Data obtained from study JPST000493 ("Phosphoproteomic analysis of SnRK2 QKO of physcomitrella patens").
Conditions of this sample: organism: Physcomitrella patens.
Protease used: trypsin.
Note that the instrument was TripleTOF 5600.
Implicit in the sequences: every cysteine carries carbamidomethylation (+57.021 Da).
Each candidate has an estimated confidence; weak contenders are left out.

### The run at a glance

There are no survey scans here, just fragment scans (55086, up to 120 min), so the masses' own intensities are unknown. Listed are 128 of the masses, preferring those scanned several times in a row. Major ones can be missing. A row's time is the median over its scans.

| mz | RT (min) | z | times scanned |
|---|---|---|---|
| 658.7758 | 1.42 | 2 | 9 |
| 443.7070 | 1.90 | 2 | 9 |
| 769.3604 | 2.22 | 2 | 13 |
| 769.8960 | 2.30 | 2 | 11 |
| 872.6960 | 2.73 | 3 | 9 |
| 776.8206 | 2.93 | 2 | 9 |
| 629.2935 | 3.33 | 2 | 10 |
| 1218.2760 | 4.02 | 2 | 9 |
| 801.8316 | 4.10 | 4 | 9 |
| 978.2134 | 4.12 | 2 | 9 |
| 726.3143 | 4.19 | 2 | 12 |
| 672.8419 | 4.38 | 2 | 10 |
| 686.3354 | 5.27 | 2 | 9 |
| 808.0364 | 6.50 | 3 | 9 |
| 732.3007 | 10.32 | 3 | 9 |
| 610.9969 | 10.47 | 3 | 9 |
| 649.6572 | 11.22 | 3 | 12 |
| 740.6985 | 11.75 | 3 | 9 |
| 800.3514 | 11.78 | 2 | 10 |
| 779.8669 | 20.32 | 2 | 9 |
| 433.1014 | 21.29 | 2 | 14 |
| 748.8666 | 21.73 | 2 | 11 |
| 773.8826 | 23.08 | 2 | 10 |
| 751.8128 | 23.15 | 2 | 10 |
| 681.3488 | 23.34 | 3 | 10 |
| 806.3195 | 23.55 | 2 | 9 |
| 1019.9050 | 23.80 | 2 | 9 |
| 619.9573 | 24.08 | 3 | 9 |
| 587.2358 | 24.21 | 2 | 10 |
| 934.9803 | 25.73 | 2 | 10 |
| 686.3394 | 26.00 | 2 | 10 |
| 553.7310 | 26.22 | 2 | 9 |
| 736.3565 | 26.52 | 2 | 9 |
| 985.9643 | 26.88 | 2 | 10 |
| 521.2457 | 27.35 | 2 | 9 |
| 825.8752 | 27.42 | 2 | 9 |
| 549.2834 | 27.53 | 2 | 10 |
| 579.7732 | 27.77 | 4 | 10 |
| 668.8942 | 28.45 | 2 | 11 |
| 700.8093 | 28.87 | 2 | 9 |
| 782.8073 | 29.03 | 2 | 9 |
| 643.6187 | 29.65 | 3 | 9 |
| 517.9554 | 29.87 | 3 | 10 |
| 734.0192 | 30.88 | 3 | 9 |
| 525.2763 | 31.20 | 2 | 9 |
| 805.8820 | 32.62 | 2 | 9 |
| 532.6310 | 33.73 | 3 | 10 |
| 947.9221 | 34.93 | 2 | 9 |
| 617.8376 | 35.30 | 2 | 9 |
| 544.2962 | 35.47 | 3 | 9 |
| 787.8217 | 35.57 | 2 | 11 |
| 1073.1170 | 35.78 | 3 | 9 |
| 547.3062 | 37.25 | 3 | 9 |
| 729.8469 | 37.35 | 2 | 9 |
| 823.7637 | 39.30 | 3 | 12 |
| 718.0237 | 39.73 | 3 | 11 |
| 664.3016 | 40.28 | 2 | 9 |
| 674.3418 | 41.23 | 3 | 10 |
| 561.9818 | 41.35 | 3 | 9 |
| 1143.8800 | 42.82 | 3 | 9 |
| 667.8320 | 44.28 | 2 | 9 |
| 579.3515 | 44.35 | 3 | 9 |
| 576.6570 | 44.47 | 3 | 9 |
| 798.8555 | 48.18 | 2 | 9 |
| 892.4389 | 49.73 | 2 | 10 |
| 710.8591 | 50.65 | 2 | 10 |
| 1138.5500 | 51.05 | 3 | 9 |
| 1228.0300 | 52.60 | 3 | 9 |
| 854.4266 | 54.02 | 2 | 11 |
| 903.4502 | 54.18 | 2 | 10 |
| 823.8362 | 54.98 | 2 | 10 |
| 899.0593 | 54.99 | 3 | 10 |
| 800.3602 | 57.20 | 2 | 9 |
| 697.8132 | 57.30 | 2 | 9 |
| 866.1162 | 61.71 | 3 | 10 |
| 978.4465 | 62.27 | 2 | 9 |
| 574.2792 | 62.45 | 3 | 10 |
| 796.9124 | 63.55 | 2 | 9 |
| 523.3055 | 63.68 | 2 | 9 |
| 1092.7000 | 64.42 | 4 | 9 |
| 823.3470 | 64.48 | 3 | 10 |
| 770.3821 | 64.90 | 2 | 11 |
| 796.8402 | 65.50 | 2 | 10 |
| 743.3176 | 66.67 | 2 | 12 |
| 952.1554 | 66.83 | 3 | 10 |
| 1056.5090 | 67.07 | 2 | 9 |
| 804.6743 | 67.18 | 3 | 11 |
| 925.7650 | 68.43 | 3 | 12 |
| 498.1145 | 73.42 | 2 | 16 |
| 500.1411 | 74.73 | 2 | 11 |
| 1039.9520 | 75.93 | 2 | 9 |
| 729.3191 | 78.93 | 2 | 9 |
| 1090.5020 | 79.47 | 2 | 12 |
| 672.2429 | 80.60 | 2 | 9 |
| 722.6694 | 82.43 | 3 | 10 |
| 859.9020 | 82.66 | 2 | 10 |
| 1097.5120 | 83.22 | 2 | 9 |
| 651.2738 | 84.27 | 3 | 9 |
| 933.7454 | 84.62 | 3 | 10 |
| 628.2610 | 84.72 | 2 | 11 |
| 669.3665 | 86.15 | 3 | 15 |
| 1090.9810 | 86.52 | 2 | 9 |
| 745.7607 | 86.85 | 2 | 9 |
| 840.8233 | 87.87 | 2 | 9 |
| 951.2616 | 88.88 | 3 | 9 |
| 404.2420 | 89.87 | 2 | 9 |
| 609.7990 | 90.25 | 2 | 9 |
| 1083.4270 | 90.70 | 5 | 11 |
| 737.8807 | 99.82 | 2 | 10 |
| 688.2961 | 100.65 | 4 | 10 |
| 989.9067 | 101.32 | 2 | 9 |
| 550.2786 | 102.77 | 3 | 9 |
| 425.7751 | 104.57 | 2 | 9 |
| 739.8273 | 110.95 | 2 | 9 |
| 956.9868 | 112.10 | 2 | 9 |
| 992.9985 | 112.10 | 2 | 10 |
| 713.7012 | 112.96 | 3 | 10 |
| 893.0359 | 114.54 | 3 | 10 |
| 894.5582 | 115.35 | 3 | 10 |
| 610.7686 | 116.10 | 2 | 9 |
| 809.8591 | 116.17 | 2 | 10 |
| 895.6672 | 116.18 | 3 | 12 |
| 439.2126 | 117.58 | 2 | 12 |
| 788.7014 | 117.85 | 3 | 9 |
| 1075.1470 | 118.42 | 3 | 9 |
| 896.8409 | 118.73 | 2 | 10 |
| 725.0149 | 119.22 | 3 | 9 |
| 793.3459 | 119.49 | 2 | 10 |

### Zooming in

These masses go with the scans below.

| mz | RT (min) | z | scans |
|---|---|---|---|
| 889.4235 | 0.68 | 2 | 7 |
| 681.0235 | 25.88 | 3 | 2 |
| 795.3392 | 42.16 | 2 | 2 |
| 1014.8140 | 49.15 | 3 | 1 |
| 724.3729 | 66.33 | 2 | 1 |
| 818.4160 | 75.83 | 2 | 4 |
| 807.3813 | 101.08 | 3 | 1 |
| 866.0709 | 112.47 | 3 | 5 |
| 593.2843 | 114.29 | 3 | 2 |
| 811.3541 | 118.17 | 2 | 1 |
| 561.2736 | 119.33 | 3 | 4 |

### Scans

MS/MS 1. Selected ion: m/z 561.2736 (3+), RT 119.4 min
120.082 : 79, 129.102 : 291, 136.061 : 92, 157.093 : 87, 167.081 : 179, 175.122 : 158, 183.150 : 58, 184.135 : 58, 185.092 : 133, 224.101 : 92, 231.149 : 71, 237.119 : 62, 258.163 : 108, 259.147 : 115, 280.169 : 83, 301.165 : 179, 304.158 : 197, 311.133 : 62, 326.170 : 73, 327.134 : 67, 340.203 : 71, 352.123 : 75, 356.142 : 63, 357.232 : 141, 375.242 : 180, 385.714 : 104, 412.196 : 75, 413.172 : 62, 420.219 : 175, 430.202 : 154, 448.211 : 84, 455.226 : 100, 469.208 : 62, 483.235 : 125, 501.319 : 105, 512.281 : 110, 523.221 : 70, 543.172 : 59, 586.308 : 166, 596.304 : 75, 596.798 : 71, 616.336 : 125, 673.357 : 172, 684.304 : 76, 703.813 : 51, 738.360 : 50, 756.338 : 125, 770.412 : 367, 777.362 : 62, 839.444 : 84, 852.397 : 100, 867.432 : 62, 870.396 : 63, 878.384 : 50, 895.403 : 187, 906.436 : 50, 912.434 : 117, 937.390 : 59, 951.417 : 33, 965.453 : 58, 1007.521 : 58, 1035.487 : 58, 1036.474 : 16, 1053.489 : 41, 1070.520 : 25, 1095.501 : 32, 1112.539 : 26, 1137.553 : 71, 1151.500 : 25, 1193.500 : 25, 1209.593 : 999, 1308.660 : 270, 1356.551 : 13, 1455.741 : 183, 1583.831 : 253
Putative peptide: KFVPSLPNDRGS(ph)ER
Est. probability: 0.98
Peak labels: 120.08 -> imm. F, 175.12 -> y1+, 258.16 -> b2-H2O+, 259.15 -> b2-NH3+, 280.17 -> b5++, 304.16 -> y2+, 327.13 -> internal PND, 357.23 -> b3-H2O+, 375.24 -> b3+, 430.20 -> y4-H3PO4+, 483.24 -> internal PNDR, 586.31 -> y5-H3PO4+, 703.81 -> y12++, 777.36 -> y13++, 912.43 -> y8-H3PO4+, 1112.54 -> y10-H3PO4+, 1193.50 -> y10-NH3+, 1209.59 -> y11-H3PO4+, 1308.66 -> y12-H3PO4+, 1455.74 -> y13-H3PO4+

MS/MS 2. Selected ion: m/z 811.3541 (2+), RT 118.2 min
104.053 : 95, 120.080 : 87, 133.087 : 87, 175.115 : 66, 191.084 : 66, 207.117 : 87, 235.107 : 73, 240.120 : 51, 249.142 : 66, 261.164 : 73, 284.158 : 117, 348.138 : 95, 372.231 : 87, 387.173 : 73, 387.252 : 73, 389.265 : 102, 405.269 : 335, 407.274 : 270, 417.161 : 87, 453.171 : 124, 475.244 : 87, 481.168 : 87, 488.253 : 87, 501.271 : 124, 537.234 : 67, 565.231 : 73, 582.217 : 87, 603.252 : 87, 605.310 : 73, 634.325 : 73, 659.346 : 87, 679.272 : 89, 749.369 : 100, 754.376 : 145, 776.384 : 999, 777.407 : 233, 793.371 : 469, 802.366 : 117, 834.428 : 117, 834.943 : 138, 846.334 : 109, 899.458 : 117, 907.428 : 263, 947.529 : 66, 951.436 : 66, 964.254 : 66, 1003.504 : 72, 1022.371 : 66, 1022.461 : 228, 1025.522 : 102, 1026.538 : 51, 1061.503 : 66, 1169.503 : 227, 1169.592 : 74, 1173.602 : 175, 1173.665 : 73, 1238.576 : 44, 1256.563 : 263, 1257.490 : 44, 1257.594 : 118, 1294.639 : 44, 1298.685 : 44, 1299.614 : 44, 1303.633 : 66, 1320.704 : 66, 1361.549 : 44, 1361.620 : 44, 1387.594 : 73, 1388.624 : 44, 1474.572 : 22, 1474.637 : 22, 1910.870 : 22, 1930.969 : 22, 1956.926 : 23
Putative peptide: FSMSFDMPGFDVNK
Est. probability: 0.99
Peak labels: 104.05 -> imm. M, 120.08 -> imm. F, 207.12 -> a2+, 235.11 -> b2+, 348.14 -> b3-H2O+, 475.24 -> y4+, 776.38 -> y7+, 907.43 -> y8+, 1022.46 -> y9+, 1238.58 -> y11-H2O+, 1256.56 -> y11+, 1361.55 -> b12+, 1387.59 -> y12+, 1474.64 -> y13+

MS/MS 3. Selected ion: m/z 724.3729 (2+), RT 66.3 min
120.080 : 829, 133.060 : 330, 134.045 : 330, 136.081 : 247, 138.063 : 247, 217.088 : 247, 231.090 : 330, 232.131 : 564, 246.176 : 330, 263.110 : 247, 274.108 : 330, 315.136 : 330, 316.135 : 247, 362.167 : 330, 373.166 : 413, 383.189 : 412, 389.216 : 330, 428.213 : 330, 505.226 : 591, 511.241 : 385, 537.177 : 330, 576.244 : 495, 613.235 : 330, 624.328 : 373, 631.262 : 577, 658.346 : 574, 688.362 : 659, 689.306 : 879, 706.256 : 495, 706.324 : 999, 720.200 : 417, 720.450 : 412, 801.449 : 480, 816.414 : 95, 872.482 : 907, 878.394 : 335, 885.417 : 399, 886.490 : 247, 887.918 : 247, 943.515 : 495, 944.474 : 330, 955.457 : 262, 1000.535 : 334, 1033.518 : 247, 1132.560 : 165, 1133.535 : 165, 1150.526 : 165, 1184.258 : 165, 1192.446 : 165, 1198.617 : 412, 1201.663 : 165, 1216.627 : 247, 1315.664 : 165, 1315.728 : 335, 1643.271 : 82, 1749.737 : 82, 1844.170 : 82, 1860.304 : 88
Putative peptide: FLQGEIIAAGSEVN
Est. probability: 0.99
Peak labels: 120.08 -> imm. F, 133.06 -> y1+, 232.13 -> y2+, 373.17 -> internal GSEV, 389.22 -> b3+, 428.21 -> internal LQGE, 505.23 -> y5+, 688.36 -> b6+, 801.45 -> b7+, 872.48 -> b8+, 943.52 -> b9+, 1000.54 -> b10+, 1198.62 -> b12-H2O+, 1216.63 -> b12+, 1315.66 -> b13+

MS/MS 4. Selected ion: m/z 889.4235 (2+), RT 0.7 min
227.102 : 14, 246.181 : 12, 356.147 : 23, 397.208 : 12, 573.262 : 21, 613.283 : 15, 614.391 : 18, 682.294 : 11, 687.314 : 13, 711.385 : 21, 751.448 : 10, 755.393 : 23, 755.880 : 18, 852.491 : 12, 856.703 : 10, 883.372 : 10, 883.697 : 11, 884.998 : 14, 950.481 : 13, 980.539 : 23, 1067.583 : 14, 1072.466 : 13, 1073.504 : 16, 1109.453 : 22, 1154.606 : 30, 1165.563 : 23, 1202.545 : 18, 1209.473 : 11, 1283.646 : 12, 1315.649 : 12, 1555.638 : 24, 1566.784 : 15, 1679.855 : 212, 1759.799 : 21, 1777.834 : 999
Putative peptide: LGPEESSGATHVS(ph)TVVK
Est. probability: 0.60
Other candidates: LGPEESSGATHVST(ph)VVK (prob. 0.25)
Peak labels (best match): 246.18 -> y2+, 397.21 -> b4+, 613.28 -> b6+, 614.39 -> y6-H3PO4+, 682.29 -> b7-H2O+, 751.45 -> y7-H3PO4+, 755.39 -> y15-H3PO4++, 852.49 -> y8-H3PO4+, 950.48 -> y8+, 980.54 -> y10-H3PO4+, 1067.58 -> y11-H3PO4+, 1154.61 -> y12-H3PO4+, 1165.56 -> b12+, 1283.65 -> y13-H3PO4+, 1566.78 -> y16-H3PO4+, 1777.83 -> precursor+

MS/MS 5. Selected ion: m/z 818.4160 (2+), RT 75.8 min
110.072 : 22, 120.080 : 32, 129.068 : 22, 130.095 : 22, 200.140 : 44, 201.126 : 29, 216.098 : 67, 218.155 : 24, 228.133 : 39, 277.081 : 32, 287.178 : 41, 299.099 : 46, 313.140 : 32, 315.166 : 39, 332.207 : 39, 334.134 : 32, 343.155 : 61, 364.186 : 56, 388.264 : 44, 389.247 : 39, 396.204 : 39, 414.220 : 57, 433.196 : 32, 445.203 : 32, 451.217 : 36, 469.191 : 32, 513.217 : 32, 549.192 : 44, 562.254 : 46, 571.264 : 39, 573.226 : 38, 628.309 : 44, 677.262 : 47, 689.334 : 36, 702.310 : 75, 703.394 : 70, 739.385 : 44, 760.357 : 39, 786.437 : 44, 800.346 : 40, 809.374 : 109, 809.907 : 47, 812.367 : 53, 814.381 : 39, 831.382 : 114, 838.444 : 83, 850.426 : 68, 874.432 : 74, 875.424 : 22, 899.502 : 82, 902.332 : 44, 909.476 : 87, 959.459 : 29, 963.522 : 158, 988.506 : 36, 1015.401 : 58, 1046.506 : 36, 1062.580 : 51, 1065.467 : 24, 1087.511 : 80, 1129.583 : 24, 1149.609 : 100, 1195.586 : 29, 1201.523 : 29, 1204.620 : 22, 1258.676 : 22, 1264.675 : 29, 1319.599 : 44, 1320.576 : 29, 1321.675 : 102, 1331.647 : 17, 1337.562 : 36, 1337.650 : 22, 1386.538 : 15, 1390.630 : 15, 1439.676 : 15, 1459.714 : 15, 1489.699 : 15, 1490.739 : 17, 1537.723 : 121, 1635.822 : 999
Putative peptide: SAGVGDSVLM(ox)LSDGLAK
Est. probability: 0.99
Peak labels: 200.14 -> y2-H2O+, 201.13 -> y2-NH3+, 216.10 -> b3+, 315.17 -> b4+, 703.39 -> y7+, 739.39 -> y15++, 809.91 -> precursor-NH3++, 850.43 -> y8+, 963.52 -> y9+, 1046.51 -> b11+, 1062.58 -> y10+, 1149.61 -> y11+, 1321.68 -> y13+, 1459.71 -> y15-H2O+, 1489.70 -> b16+, 1635.82 -> precursor+

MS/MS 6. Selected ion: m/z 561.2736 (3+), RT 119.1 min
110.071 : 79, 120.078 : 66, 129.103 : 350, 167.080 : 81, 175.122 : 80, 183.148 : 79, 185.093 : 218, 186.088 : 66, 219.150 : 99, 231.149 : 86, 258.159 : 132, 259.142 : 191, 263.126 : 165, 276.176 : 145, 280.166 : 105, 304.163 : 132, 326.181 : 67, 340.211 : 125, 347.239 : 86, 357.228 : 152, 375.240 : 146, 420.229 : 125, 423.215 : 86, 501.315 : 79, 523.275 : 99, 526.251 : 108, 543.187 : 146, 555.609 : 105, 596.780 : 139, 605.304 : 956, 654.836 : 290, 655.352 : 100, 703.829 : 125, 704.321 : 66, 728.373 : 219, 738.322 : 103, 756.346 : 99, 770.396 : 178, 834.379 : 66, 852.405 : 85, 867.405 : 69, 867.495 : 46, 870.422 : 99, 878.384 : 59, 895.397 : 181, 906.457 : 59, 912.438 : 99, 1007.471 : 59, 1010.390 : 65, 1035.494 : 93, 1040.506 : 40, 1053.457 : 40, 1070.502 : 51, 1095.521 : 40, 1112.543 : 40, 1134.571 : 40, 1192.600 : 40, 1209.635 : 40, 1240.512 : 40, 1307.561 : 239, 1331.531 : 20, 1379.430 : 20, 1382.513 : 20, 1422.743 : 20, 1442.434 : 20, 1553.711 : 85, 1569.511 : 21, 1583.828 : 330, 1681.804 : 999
Same precursor as scan 1 and at about the same time. Shared peaks include that scan's b3+, b5++, y1+, y2+ and y12++.
Putative peptide: KFVPSLPNDRGS(ph)ER
Est. probability: 0.98
Peak labels: 120.08 -> imm. F, 175.12 -> y1+, 258.16 -> b2-H2O+, 259.14 -> b2-NH3+, 276.18 -> b2+, 280.17 -> b5++, 304.16 -> y2+, 347.24 -> a3+, 357.23 -> b3-H2O+, 375.24 -> b3+, 605.30 -> y11-H3PO4++, 654.84 -> y12-H3PO4++, 703.83 -> y12++, 728.37 -> y13-H3PO4++, 912.44 -> y8-H3PO4+, 1010.39 -> y8+, 1112.54 -> y10-H3PO4+, 1307.56 -> y11+, 1553.71 -> y13+, 1681.80 -> precursor+

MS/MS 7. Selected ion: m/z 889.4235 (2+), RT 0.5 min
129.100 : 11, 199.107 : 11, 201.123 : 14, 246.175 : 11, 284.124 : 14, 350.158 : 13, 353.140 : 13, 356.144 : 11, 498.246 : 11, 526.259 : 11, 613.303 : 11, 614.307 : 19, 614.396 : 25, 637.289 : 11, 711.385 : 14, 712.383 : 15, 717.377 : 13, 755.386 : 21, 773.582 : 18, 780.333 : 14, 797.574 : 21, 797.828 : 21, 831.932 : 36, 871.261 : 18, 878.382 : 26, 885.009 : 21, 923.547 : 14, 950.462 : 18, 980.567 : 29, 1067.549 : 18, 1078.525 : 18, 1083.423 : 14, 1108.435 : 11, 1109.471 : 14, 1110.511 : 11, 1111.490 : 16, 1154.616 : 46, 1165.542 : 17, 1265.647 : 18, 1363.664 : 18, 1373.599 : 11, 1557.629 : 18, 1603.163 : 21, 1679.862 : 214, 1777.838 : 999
Putative peptide: LGPEESSGATHVST(ph)VVK
Est. probability: 0.65
Other candidates: LGPEESSGATHVS(ph)TVVK (prob. 0.25)
Peak labels (best match): 526.26 -> b5+, 613.30 -> y5+, 614.40 -> y6-H3PO4+, 755.39 -> y15-H3PO4++, 923.55 -> y9-H3PO4+, 950.46 -> y8+, 980.57 -> y10-H3PO4+, 1078.53 -> y10+, 1154.62 -> y12-H3PO4+, 1165.54 -> b12+, 1777.84 -> precursor+

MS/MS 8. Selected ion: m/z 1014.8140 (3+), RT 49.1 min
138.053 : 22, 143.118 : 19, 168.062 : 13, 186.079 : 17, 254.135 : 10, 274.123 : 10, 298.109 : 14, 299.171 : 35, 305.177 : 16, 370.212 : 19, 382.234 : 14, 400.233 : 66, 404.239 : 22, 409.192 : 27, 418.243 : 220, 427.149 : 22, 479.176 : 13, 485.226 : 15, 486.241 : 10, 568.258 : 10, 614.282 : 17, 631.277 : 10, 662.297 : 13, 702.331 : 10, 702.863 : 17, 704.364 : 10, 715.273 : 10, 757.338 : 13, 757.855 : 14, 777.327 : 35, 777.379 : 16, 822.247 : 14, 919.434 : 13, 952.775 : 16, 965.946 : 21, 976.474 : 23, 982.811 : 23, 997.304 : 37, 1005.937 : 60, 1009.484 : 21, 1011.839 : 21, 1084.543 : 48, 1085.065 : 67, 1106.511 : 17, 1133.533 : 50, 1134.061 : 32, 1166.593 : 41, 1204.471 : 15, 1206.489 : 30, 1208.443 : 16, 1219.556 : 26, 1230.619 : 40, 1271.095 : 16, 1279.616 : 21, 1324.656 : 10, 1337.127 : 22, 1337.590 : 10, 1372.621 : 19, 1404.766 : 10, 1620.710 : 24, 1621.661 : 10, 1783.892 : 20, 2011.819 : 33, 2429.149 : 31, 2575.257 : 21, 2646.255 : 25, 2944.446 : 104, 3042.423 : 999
Putative peptide: GLQADEYPS(ph)LRPSGSGKLENGECLVSAK
Est. probability: 0.50
Other candidates: GLQADEYPSLRPS(ph)GSGKLENGECLVSAK (prob. 0.25); GLQADEYPSLRPSGS(ph)GKLENGECLVSAK (prob. 0.15)
Peak labels (best match): 143.12 -> a2+, 299.17 -> b3+, 305.18 -> y3+, 370.21 -> b4+, 485.23 -> b5+, 614.28 -> b6+, 702.86 -> y13++, 777.33 -> b7+, 1084.54 -> y21-H3PO4++, 1106.51 -> y10+, 1133.53 -> y21++, 1230.62 -> y23-H3PO4++, 1271.10 -> b24-H3PO4++, 1279.62 -> y23++, 1337.13 -> y24++, 1372.62 -> y25++, 1620.71 -> b15-H2O+, 1621.66 -> b15-NH3+, 2429.15 -> y22+, 2575.26 -> y24-H3PO4+, 2646.26 -> y25-H3PO4+, 3042.42 -> precursor+

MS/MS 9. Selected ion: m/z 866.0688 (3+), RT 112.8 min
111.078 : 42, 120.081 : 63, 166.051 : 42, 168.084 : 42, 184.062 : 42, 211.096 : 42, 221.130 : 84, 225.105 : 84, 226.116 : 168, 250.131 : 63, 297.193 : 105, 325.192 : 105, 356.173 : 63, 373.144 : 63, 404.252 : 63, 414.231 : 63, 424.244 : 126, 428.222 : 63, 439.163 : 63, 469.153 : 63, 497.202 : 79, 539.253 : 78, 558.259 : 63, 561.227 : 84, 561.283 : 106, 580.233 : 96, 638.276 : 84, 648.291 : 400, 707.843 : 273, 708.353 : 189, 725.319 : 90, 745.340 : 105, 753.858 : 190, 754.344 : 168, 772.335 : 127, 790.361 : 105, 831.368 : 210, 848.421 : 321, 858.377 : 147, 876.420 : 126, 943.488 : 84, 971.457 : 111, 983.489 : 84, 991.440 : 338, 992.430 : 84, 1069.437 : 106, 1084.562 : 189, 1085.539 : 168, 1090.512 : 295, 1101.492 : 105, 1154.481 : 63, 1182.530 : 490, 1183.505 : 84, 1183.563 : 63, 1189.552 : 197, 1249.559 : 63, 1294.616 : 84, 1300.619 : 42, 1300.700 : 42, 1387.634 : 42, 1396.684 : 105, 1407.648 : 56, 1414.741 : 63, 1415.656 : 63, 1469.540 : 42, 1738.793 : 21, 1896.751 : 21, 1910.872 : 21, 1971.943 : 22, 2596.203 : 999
Putative peptide: T(ph)FSTSSAHGILPQVVDDISGNNEK
Est. probability: 0.40
Other candidates: TFS(ph)TSSAHGILPQVVDDISGNNEK (prob. 0.15); TFSTS(ph)SAHGILPQVVDDISGNNEK (prob. 0.10); TFST(ph)SSAHGILPQVVDDISGNNEK (prob. 0.10)
Peak labels (best match): 120.08 -> imm. F, 325.19 -> internal PQV, 648.29 -> y6+, 707.84 -> y13++, 745.34 -> b14-NH3++, 753.86 -> b14++, 858.38 -> b9-H3PO4+, 876.42 -> y8+, 971.46 -> b10-H3PO4+, 991.44 -> y9+, 1069.44 -> b10+, 1084.56 -> b11-H3PO4+, 1090.51 -> y10+, 1182.53 -> b11+, 1189.55 -> y11+, 1300.62 -> y12-NH3+, 1396.68 -> y13-H2O+, 1407.65 -> b13+, 2596.20 -> precursor+

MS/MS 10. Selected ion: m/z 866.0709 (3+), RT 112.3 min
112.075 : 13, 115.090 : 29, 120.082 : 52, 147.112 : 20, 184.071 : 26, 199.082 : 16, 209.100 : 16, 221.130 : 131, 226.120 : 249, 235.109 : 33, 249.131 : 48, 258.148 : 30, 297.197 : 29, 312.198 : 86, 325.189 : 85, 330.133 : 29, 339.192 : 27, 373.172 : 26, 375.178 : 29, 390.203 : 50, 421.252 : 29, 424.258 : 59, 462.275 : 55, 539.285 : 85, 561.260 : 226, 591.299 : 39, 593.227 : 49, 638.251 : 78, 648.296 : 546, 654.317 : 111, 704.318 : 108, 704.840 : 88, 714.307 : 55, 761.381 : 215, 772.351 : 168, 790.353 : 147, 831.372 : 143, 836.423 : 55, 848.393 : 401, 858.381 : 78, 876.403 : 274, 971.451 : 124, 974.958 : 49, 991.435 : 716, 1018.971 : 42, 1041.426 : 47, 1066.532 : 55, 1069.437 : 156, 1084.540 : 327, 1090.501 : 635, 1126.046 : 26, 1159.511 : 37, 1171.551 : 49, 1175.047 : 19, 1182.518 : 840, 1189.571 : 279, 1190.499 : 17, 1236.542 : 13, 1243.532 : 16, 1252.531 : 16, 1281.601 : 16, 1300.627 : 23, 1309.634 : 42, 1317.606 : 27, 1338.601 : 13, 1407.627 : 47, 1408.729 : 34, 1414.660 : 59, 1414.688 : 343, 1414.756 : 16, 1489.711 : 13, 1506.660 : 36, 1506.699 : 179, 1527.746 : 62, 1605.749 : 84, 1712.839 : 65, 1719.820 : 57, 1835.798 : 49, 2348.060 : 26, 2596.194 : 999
Putative peptide: T(ph)FSTSSAHGILPQVVDDISGNNEK
Est. probability: 0.40
Other candidates: TFS(ph)TSSAHGILPQVVDDISGNNEK (prob. 0.25); TFST(ph)SSAHGILPQVVDDISGNNEK (prob. 0.15); TFSTS(ph)SAHGILPQVVDDISGNNEK (prob. 0.10)
Peak labels (best match): 120.08 -> imm. F, 147.11 -> y1+, 226.12 -> internal PQ, 235.11 -> internal FS, 258.15 -> y2-H2O+, 325.19 -> internal PQV, 373.17 -> y3-NH3+, 390.20 -> y3+, 421.25 -> internal HGIL, 424.26 -> internal PQVV, 539.29 -> internal PQVVD, 561.26 -> y5+, 591.30 -> b12-H3PO4++, 648.30 -> y6+, 704.32 -> b13++, 761.38 -> y7+, 858.38 -> b9-H3PO4+, 876.40 -> y8+, 971.45 -> b10-H3PO4+, 974.96 -> b18++, 991.44 -> y9+, 1069.44 -> b10+, 1084.54 -> b11-H3PO4+, 1090.50 -> y10+, 1126.05 -> y22-NH3++, 1171.55 -> y11-H2O+, 1182.52 -> b11+, 1189.57 -> y11+, 1309.63 -> b13-H3PO4+, 1317.61 -> y12+, 1407.63 -> b13+, 1408.73 -> b14-H3PO4+, 1414.69 -> y13+, 1506.70 -> b14+, 1527.75 -> y14+, 1605.75 -> b15+, 1835.80 -> b17+, 2596.19 -> precursor+

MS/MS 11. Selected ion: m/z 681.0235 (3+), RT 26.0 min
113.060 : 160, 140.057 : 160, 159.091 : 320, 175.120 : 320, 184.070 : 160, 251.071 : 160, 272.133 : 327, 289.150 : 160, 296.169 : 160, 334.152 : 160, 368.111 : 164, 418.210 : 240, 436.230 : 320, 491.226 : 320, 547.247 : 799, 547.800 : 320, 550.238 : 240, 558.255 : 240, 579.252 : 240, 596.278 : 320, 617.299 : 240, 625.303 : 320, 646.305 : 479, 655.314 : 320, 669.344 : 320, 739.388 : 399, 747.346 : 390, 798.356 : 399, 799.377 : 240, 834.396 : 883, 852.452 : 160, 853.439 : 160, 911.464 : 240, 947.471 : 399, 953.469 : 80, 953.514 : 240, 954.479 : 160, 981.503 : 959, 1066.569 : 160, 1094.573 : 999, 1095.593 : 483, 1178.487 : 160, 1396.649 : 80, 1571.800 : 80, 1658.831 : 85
Putative peptide: (pyro)-QIAASLREELLSTVEENR
Est. probability: 0.90
Peak labels: 175.12 -> y1+, 272.13 -> y2-NH3+, 418.21 -> y3+, 547.25 -> y4+, 547.80 -> b10++, 646.31 -> y5+, 739.39 -> b14-NH3++, 834.40 -> y7+, 852.45 -> b8+, 947.47 -> y8+, 981.50 -> b9+, 1094.57 -> b10+

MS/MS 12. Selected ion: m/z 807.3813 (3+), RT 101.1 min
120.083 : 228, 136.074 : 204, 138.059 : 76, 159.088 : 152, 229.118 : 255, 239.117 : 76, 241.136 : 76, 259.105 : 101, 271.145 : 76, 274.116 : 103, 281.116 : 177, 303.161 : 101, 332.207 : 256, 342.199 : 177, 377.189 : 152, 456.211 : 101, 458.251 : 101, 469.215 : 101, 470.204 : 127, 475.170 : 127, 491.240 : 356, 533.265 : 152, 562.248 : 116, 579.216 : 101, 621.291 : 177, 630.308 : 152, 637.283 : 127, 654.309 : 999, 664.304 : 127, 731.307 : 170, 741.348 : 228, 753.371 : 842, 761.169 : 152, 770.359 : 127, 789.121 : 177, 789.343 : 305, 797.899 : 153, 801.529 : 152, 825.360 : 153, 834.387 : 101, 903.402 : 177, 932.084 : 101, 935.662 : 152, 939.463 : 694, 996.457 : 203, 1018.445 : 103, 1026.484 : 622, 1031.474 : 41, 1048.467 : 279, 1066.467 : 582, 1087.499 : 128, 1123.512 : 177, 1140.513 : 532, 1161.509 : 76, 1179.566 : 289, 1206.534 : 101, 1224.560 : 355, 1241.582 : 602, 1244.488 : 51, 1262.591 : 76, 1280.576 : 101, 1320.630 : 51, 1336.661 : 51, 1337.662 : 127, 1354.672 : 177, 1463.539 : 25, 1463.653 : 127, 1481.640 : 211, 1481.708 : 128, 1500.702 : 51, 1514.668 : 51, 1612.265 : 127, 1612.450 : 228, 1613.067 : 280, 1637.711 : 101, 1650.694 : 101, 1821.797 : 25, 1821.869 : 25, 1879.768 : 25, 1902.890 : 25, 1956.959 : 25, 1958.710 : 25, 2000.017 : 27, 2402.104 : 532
Putative peptide: LDLSGGSSADYITNSWVYNTEK
Est. probability: 0.99
Peak labels: 136.07 -> imm. Y, 229.12 -> b2+, 274.12 -> internal SW, 342.20 -> b3+, 377.19 -> y6++, 491.24 -> y4+, 562.25 -> y9-NH3++, 621.29 -> y10++, 630.31 -> b7+, 637.28 -> y5-NH3+, 654.31 -> y5+, 753.37 -> y6+, 770.36 -> b9-H2O+, 903.40 -> b10+, 939.46 -> y7+, 996.46 -> y18++, 1026.48 -> y8+, 1031.47 -> y19-NH3++, 1048.47 -> b11-H2O+, 1066.47 -> b11+, 1087.50 -> y20-H2O++, 1123.51 -> y9-NH3+, 1140.51 -> y9+, 1179.57 -> b12+, 1224.56 -> y10-NH3+, 1241.58 -> y10+, 1262.59 -> b13-H2O+, 1280.58 -> b13+, 1336.66 -> y11-H2O+, 1337.66 -> y11-NH3+, 1354.67 -> y11+, 1463.65 -> b15-H2O+, 1500.70 -> y12-NH3+

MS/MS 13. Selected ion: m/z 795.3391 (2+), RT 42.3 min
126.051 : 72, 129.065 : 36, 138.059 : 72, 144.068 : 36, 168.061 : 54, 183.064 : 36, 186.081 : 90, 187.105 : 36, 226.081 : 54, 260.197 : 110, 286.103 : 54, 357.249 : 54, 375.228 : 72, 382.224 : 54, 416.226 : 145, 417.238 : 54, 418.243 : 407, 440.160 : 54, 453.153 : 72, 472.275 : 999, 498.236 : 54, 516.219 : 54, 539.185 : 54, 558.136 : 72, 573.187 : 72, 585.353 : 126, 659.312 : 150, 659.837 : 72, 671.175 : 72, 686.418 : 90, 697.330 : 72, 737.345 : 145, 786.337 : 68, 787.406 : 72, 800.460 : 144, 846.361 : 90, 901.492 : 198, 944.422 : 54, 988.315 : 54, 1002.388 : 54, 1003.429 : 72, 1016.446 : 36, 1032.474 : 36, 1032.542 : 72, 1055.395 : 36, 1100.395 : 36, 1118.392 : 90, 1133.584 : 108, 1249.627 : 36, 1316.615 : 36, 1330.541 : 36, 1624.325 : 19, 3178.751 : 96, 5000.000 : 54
Putative peptide: SSS(ph)DTMTNTLPDLK
Est. probability: 0.75
Other candidates: SS(ph)SDTMTNTLPDLK (prob. 0.15); S(ph)SSDTMTNTLPDLK (prob. 0.10)
Peak labels (best match): 260.20 -> y2+, 375.23 -> y3+, 472.28 -> y4+, 558.14 -> b5+, 585.35 -> y5+, 659.31 -> y12-H3PO4++, 671.18 -> b6-H2O+, 686.42 -> y6+, 786.34 -> precursor-H2O++, 800.46 -> y7+, 901.49 -> y8+, 988.32 -> b9-NH3+, 1032.54 -> y9+, 1100.40 -> b10-H2O+, 1118.39 -> b10+, 1133.58 -> y10+

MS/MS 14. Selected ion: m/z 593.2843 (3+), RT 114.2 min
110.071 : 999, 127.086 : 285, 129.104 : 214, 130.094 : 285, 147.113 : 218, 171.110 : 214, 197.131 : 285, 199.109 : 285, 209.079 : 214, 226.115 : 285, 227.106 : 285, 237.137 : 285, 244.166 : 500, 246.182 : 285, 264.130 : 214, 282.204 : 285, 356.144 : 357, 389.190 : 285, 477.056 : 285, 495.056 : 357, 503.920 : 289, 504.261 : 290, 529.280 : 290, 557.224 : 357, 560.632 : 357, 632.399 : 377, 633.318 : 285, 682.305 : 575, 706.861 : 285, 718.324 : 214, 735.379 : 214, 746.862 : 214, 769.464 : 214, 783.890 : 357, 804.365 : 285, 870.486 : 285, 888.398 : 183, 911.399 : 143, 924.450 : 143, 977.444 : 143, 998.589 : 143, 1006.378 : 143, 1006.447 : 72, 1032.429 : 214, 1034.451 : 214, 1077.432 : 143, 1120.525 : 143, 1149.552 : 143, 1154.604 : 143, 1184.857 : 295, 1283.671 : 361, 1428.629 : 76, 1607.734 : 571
Putative peptide: LGPEES(ph)SGATHVSTVVK
Est. probability: 0.45
Other candidates: LGPEESS(ph)GATHVSTVVK (prob. 0.35); LGPEESSGAT(ph)HVSTVVK (prob. 0.15)
Peak labels (best match): 110.07 -> imm. H, 129.10 -> y1-H2O+, 147.11 -> y1+, 171.11 -> b2+, 246.18 -> y2+, 356.14 -> internal PEE, 560.63 -> precursor-H3PO4+++, 632.40 -> y6+, 682.31 -> b7-H3PO4+, 706.86 -> y14-H3PO4++, 769.46 -> y7+, 783.89 -> y16-H3PO4++, 804.37 -> y15++, 911.40 -> b10-H3PO4+, 1154.60 -> y12-H3PO4+, 1283.67 -> y13-H3PO4+, 1607.73 -> y15+

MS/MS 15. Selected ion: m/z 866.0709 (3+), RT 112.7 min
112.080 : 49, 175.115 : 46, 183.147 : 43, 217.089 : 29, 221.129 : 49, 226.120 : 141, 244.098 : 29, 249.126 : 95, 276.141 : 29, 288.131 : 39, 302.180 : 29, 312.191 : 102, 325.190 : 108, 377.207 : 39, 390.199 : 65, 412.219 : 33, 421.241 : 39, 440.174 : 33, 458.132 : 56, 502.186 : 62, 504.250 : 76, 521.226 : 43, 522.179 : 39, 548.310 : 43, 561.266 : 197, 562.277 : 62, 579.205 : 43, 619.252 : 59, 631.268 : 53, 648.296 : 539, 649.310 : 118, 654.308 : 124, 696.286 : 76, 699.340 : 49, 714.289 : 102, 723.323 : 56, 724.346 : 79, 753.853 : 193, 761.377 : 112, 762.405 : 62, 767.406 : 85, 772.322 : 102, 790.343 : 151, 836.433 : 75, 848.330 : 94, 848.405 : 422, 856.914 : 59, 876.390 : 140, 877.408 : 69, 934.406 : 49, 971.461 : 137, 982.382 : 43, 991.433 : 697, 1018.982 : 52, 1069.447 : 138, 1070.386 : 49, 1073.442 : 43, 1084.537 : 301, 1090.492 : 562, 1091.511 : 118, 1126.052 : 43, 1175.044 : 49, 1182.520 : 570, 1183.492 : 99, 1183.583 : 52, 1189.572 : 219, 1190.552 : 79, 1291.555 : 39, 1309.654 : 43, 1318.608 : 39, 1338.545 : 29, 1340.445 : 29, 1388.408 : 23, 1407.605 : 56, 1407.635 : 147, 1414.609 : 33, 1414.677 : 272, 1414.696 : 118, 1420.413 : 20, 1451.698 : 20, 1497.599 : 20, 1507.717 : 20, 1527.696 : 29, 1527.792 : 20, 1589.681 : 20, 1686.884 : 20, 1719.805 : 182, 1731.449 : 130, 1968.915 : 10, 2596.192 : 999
Putative peptide: TFS(ph)TSSAHGILPQVVDDISGNNEK
Est. probability: 0.40
Other candidates: TFST(ph)SSAHGILPQVVDDISGNNEK (prob. 0.25); TFSTS(ph)SAHGILPQVVDDISGNNEK (prob. 0.15); TFSTSS(ph)AHGILPQVVDDISGNNEK (prob. 0.05)
Peak labels (best match): 221.13 -> a2+, 226.12 -> internal PQ, 249.13 -> b2+, 325.19 -> internal PQV, 390.20 -> y3+, 504.25 -> y4+, 561.27 -> y5+, 631.27 -> y6-NH3+, 648.30 -> y6+, 654.31 -> internal PQVVDD, 699.34 -> y13-NH3++, 753.85 -> b14++, 761.38 -> y7+, 876.39 -> y8+, 971.46 -> b10-H3PO4+, 991.43 -> y9+, 1069.45 -> b10+, 1084.54 -> b11-H3PO4+, 1090.49 -> y10+, 1182.52 -> b11+, 1189.57 -> y11+, 1309.65 -> b13-H3PO4+, 1407.64 -> b13+, 1414.68 -> y13+, 1527.79 -> y14+, 2596.19 -> precursor+

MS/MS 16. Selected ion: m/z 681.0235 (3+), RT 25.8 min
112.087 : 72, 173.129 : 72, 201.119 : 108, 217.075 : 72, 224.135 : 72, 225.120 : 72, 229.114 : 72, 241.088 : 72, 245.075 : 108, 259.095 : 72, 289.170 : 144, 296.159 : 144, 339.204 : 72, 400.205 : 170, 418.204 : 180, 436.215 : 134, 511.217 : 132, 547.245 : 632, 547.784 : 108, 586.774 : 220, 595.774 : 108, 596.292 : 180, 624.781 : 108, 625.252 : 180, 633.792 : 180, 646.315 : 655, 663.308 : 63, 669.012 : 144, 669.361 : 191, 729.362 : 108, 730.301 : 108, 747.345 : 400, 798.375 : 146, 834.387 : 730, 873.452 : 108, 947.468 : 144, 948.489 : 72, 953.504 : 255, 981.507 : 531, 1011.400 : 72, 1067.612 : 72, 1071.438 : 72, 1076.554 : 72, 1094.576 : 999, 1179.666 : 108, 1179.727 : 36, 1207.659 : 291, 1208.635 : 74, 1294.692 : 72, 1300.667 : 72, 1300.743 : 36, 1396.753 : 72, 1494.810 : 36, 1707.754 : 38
The same precursor as scan 11 and at about the same time. Shared peaks include scan 11's b9+, b10+, y3+, y4+, y5+, y7+ and y8+.
Putative peptide: (pyro)-QIAASLREELLSTVEENR
Est. probability: 0.99
Peak labels: 112.09 -> imm. R-NH3, 225.12 -> b2+, 296.16 -> b3+, 418.20 -> y3+, 436.22 -> b5-H2O+, 547.25 -> y4+, 646.32 -> y5+, 729.36 -> y6-H2O+, 834.39 -> y7+, 873.45 -> y15++, 947.47 -> y8+, 953.50 -> a9+, 981.51 -> b9+, 1076.55 -> b10-H2O+, 1094.58 -> b10+, 1179.67 -> a11+, 1207.66 -> b11+, 1294.69 -> b12+, 1494.81 -> b14+

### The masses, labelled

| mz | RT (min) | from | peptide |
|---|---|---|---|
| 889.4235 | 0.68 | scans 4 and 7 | LGPEESSGATHVST(ph)VVK (site uncertain) |
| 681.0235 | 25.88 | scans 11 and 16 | (pyro)-QIAASLREELLSTVEENR |
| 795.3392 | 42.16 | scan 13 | SSS(ph)DTMTNTLPDLK (site uncertain) |
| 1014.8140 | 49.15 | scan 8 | GLQADEYPS(ph)LRPSGSGKLENGECLVSAK (site uncertain) |
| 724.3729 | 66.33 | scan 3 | FLQGEIIAAGSEVN |
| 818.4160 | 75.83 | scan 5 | SAGVGDSVLM(ox)LSDGLAK |
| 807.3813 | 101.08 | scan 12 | LDLSGGSSADYITNSWVYNTEK |
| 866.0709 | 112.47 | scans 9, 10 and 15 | TFS(ph)TSSAHGILPQVVDDISGNNEK (site uncertain) |
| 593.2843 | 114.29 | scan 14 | LGPEES(ph)SGATHVSTVVK (site uncertain) |
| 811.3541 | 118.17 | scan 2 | FSMSFDMPGFDVNK |
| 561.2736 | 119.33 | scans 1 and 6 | KFVPSLPNDRGS(ph)ER |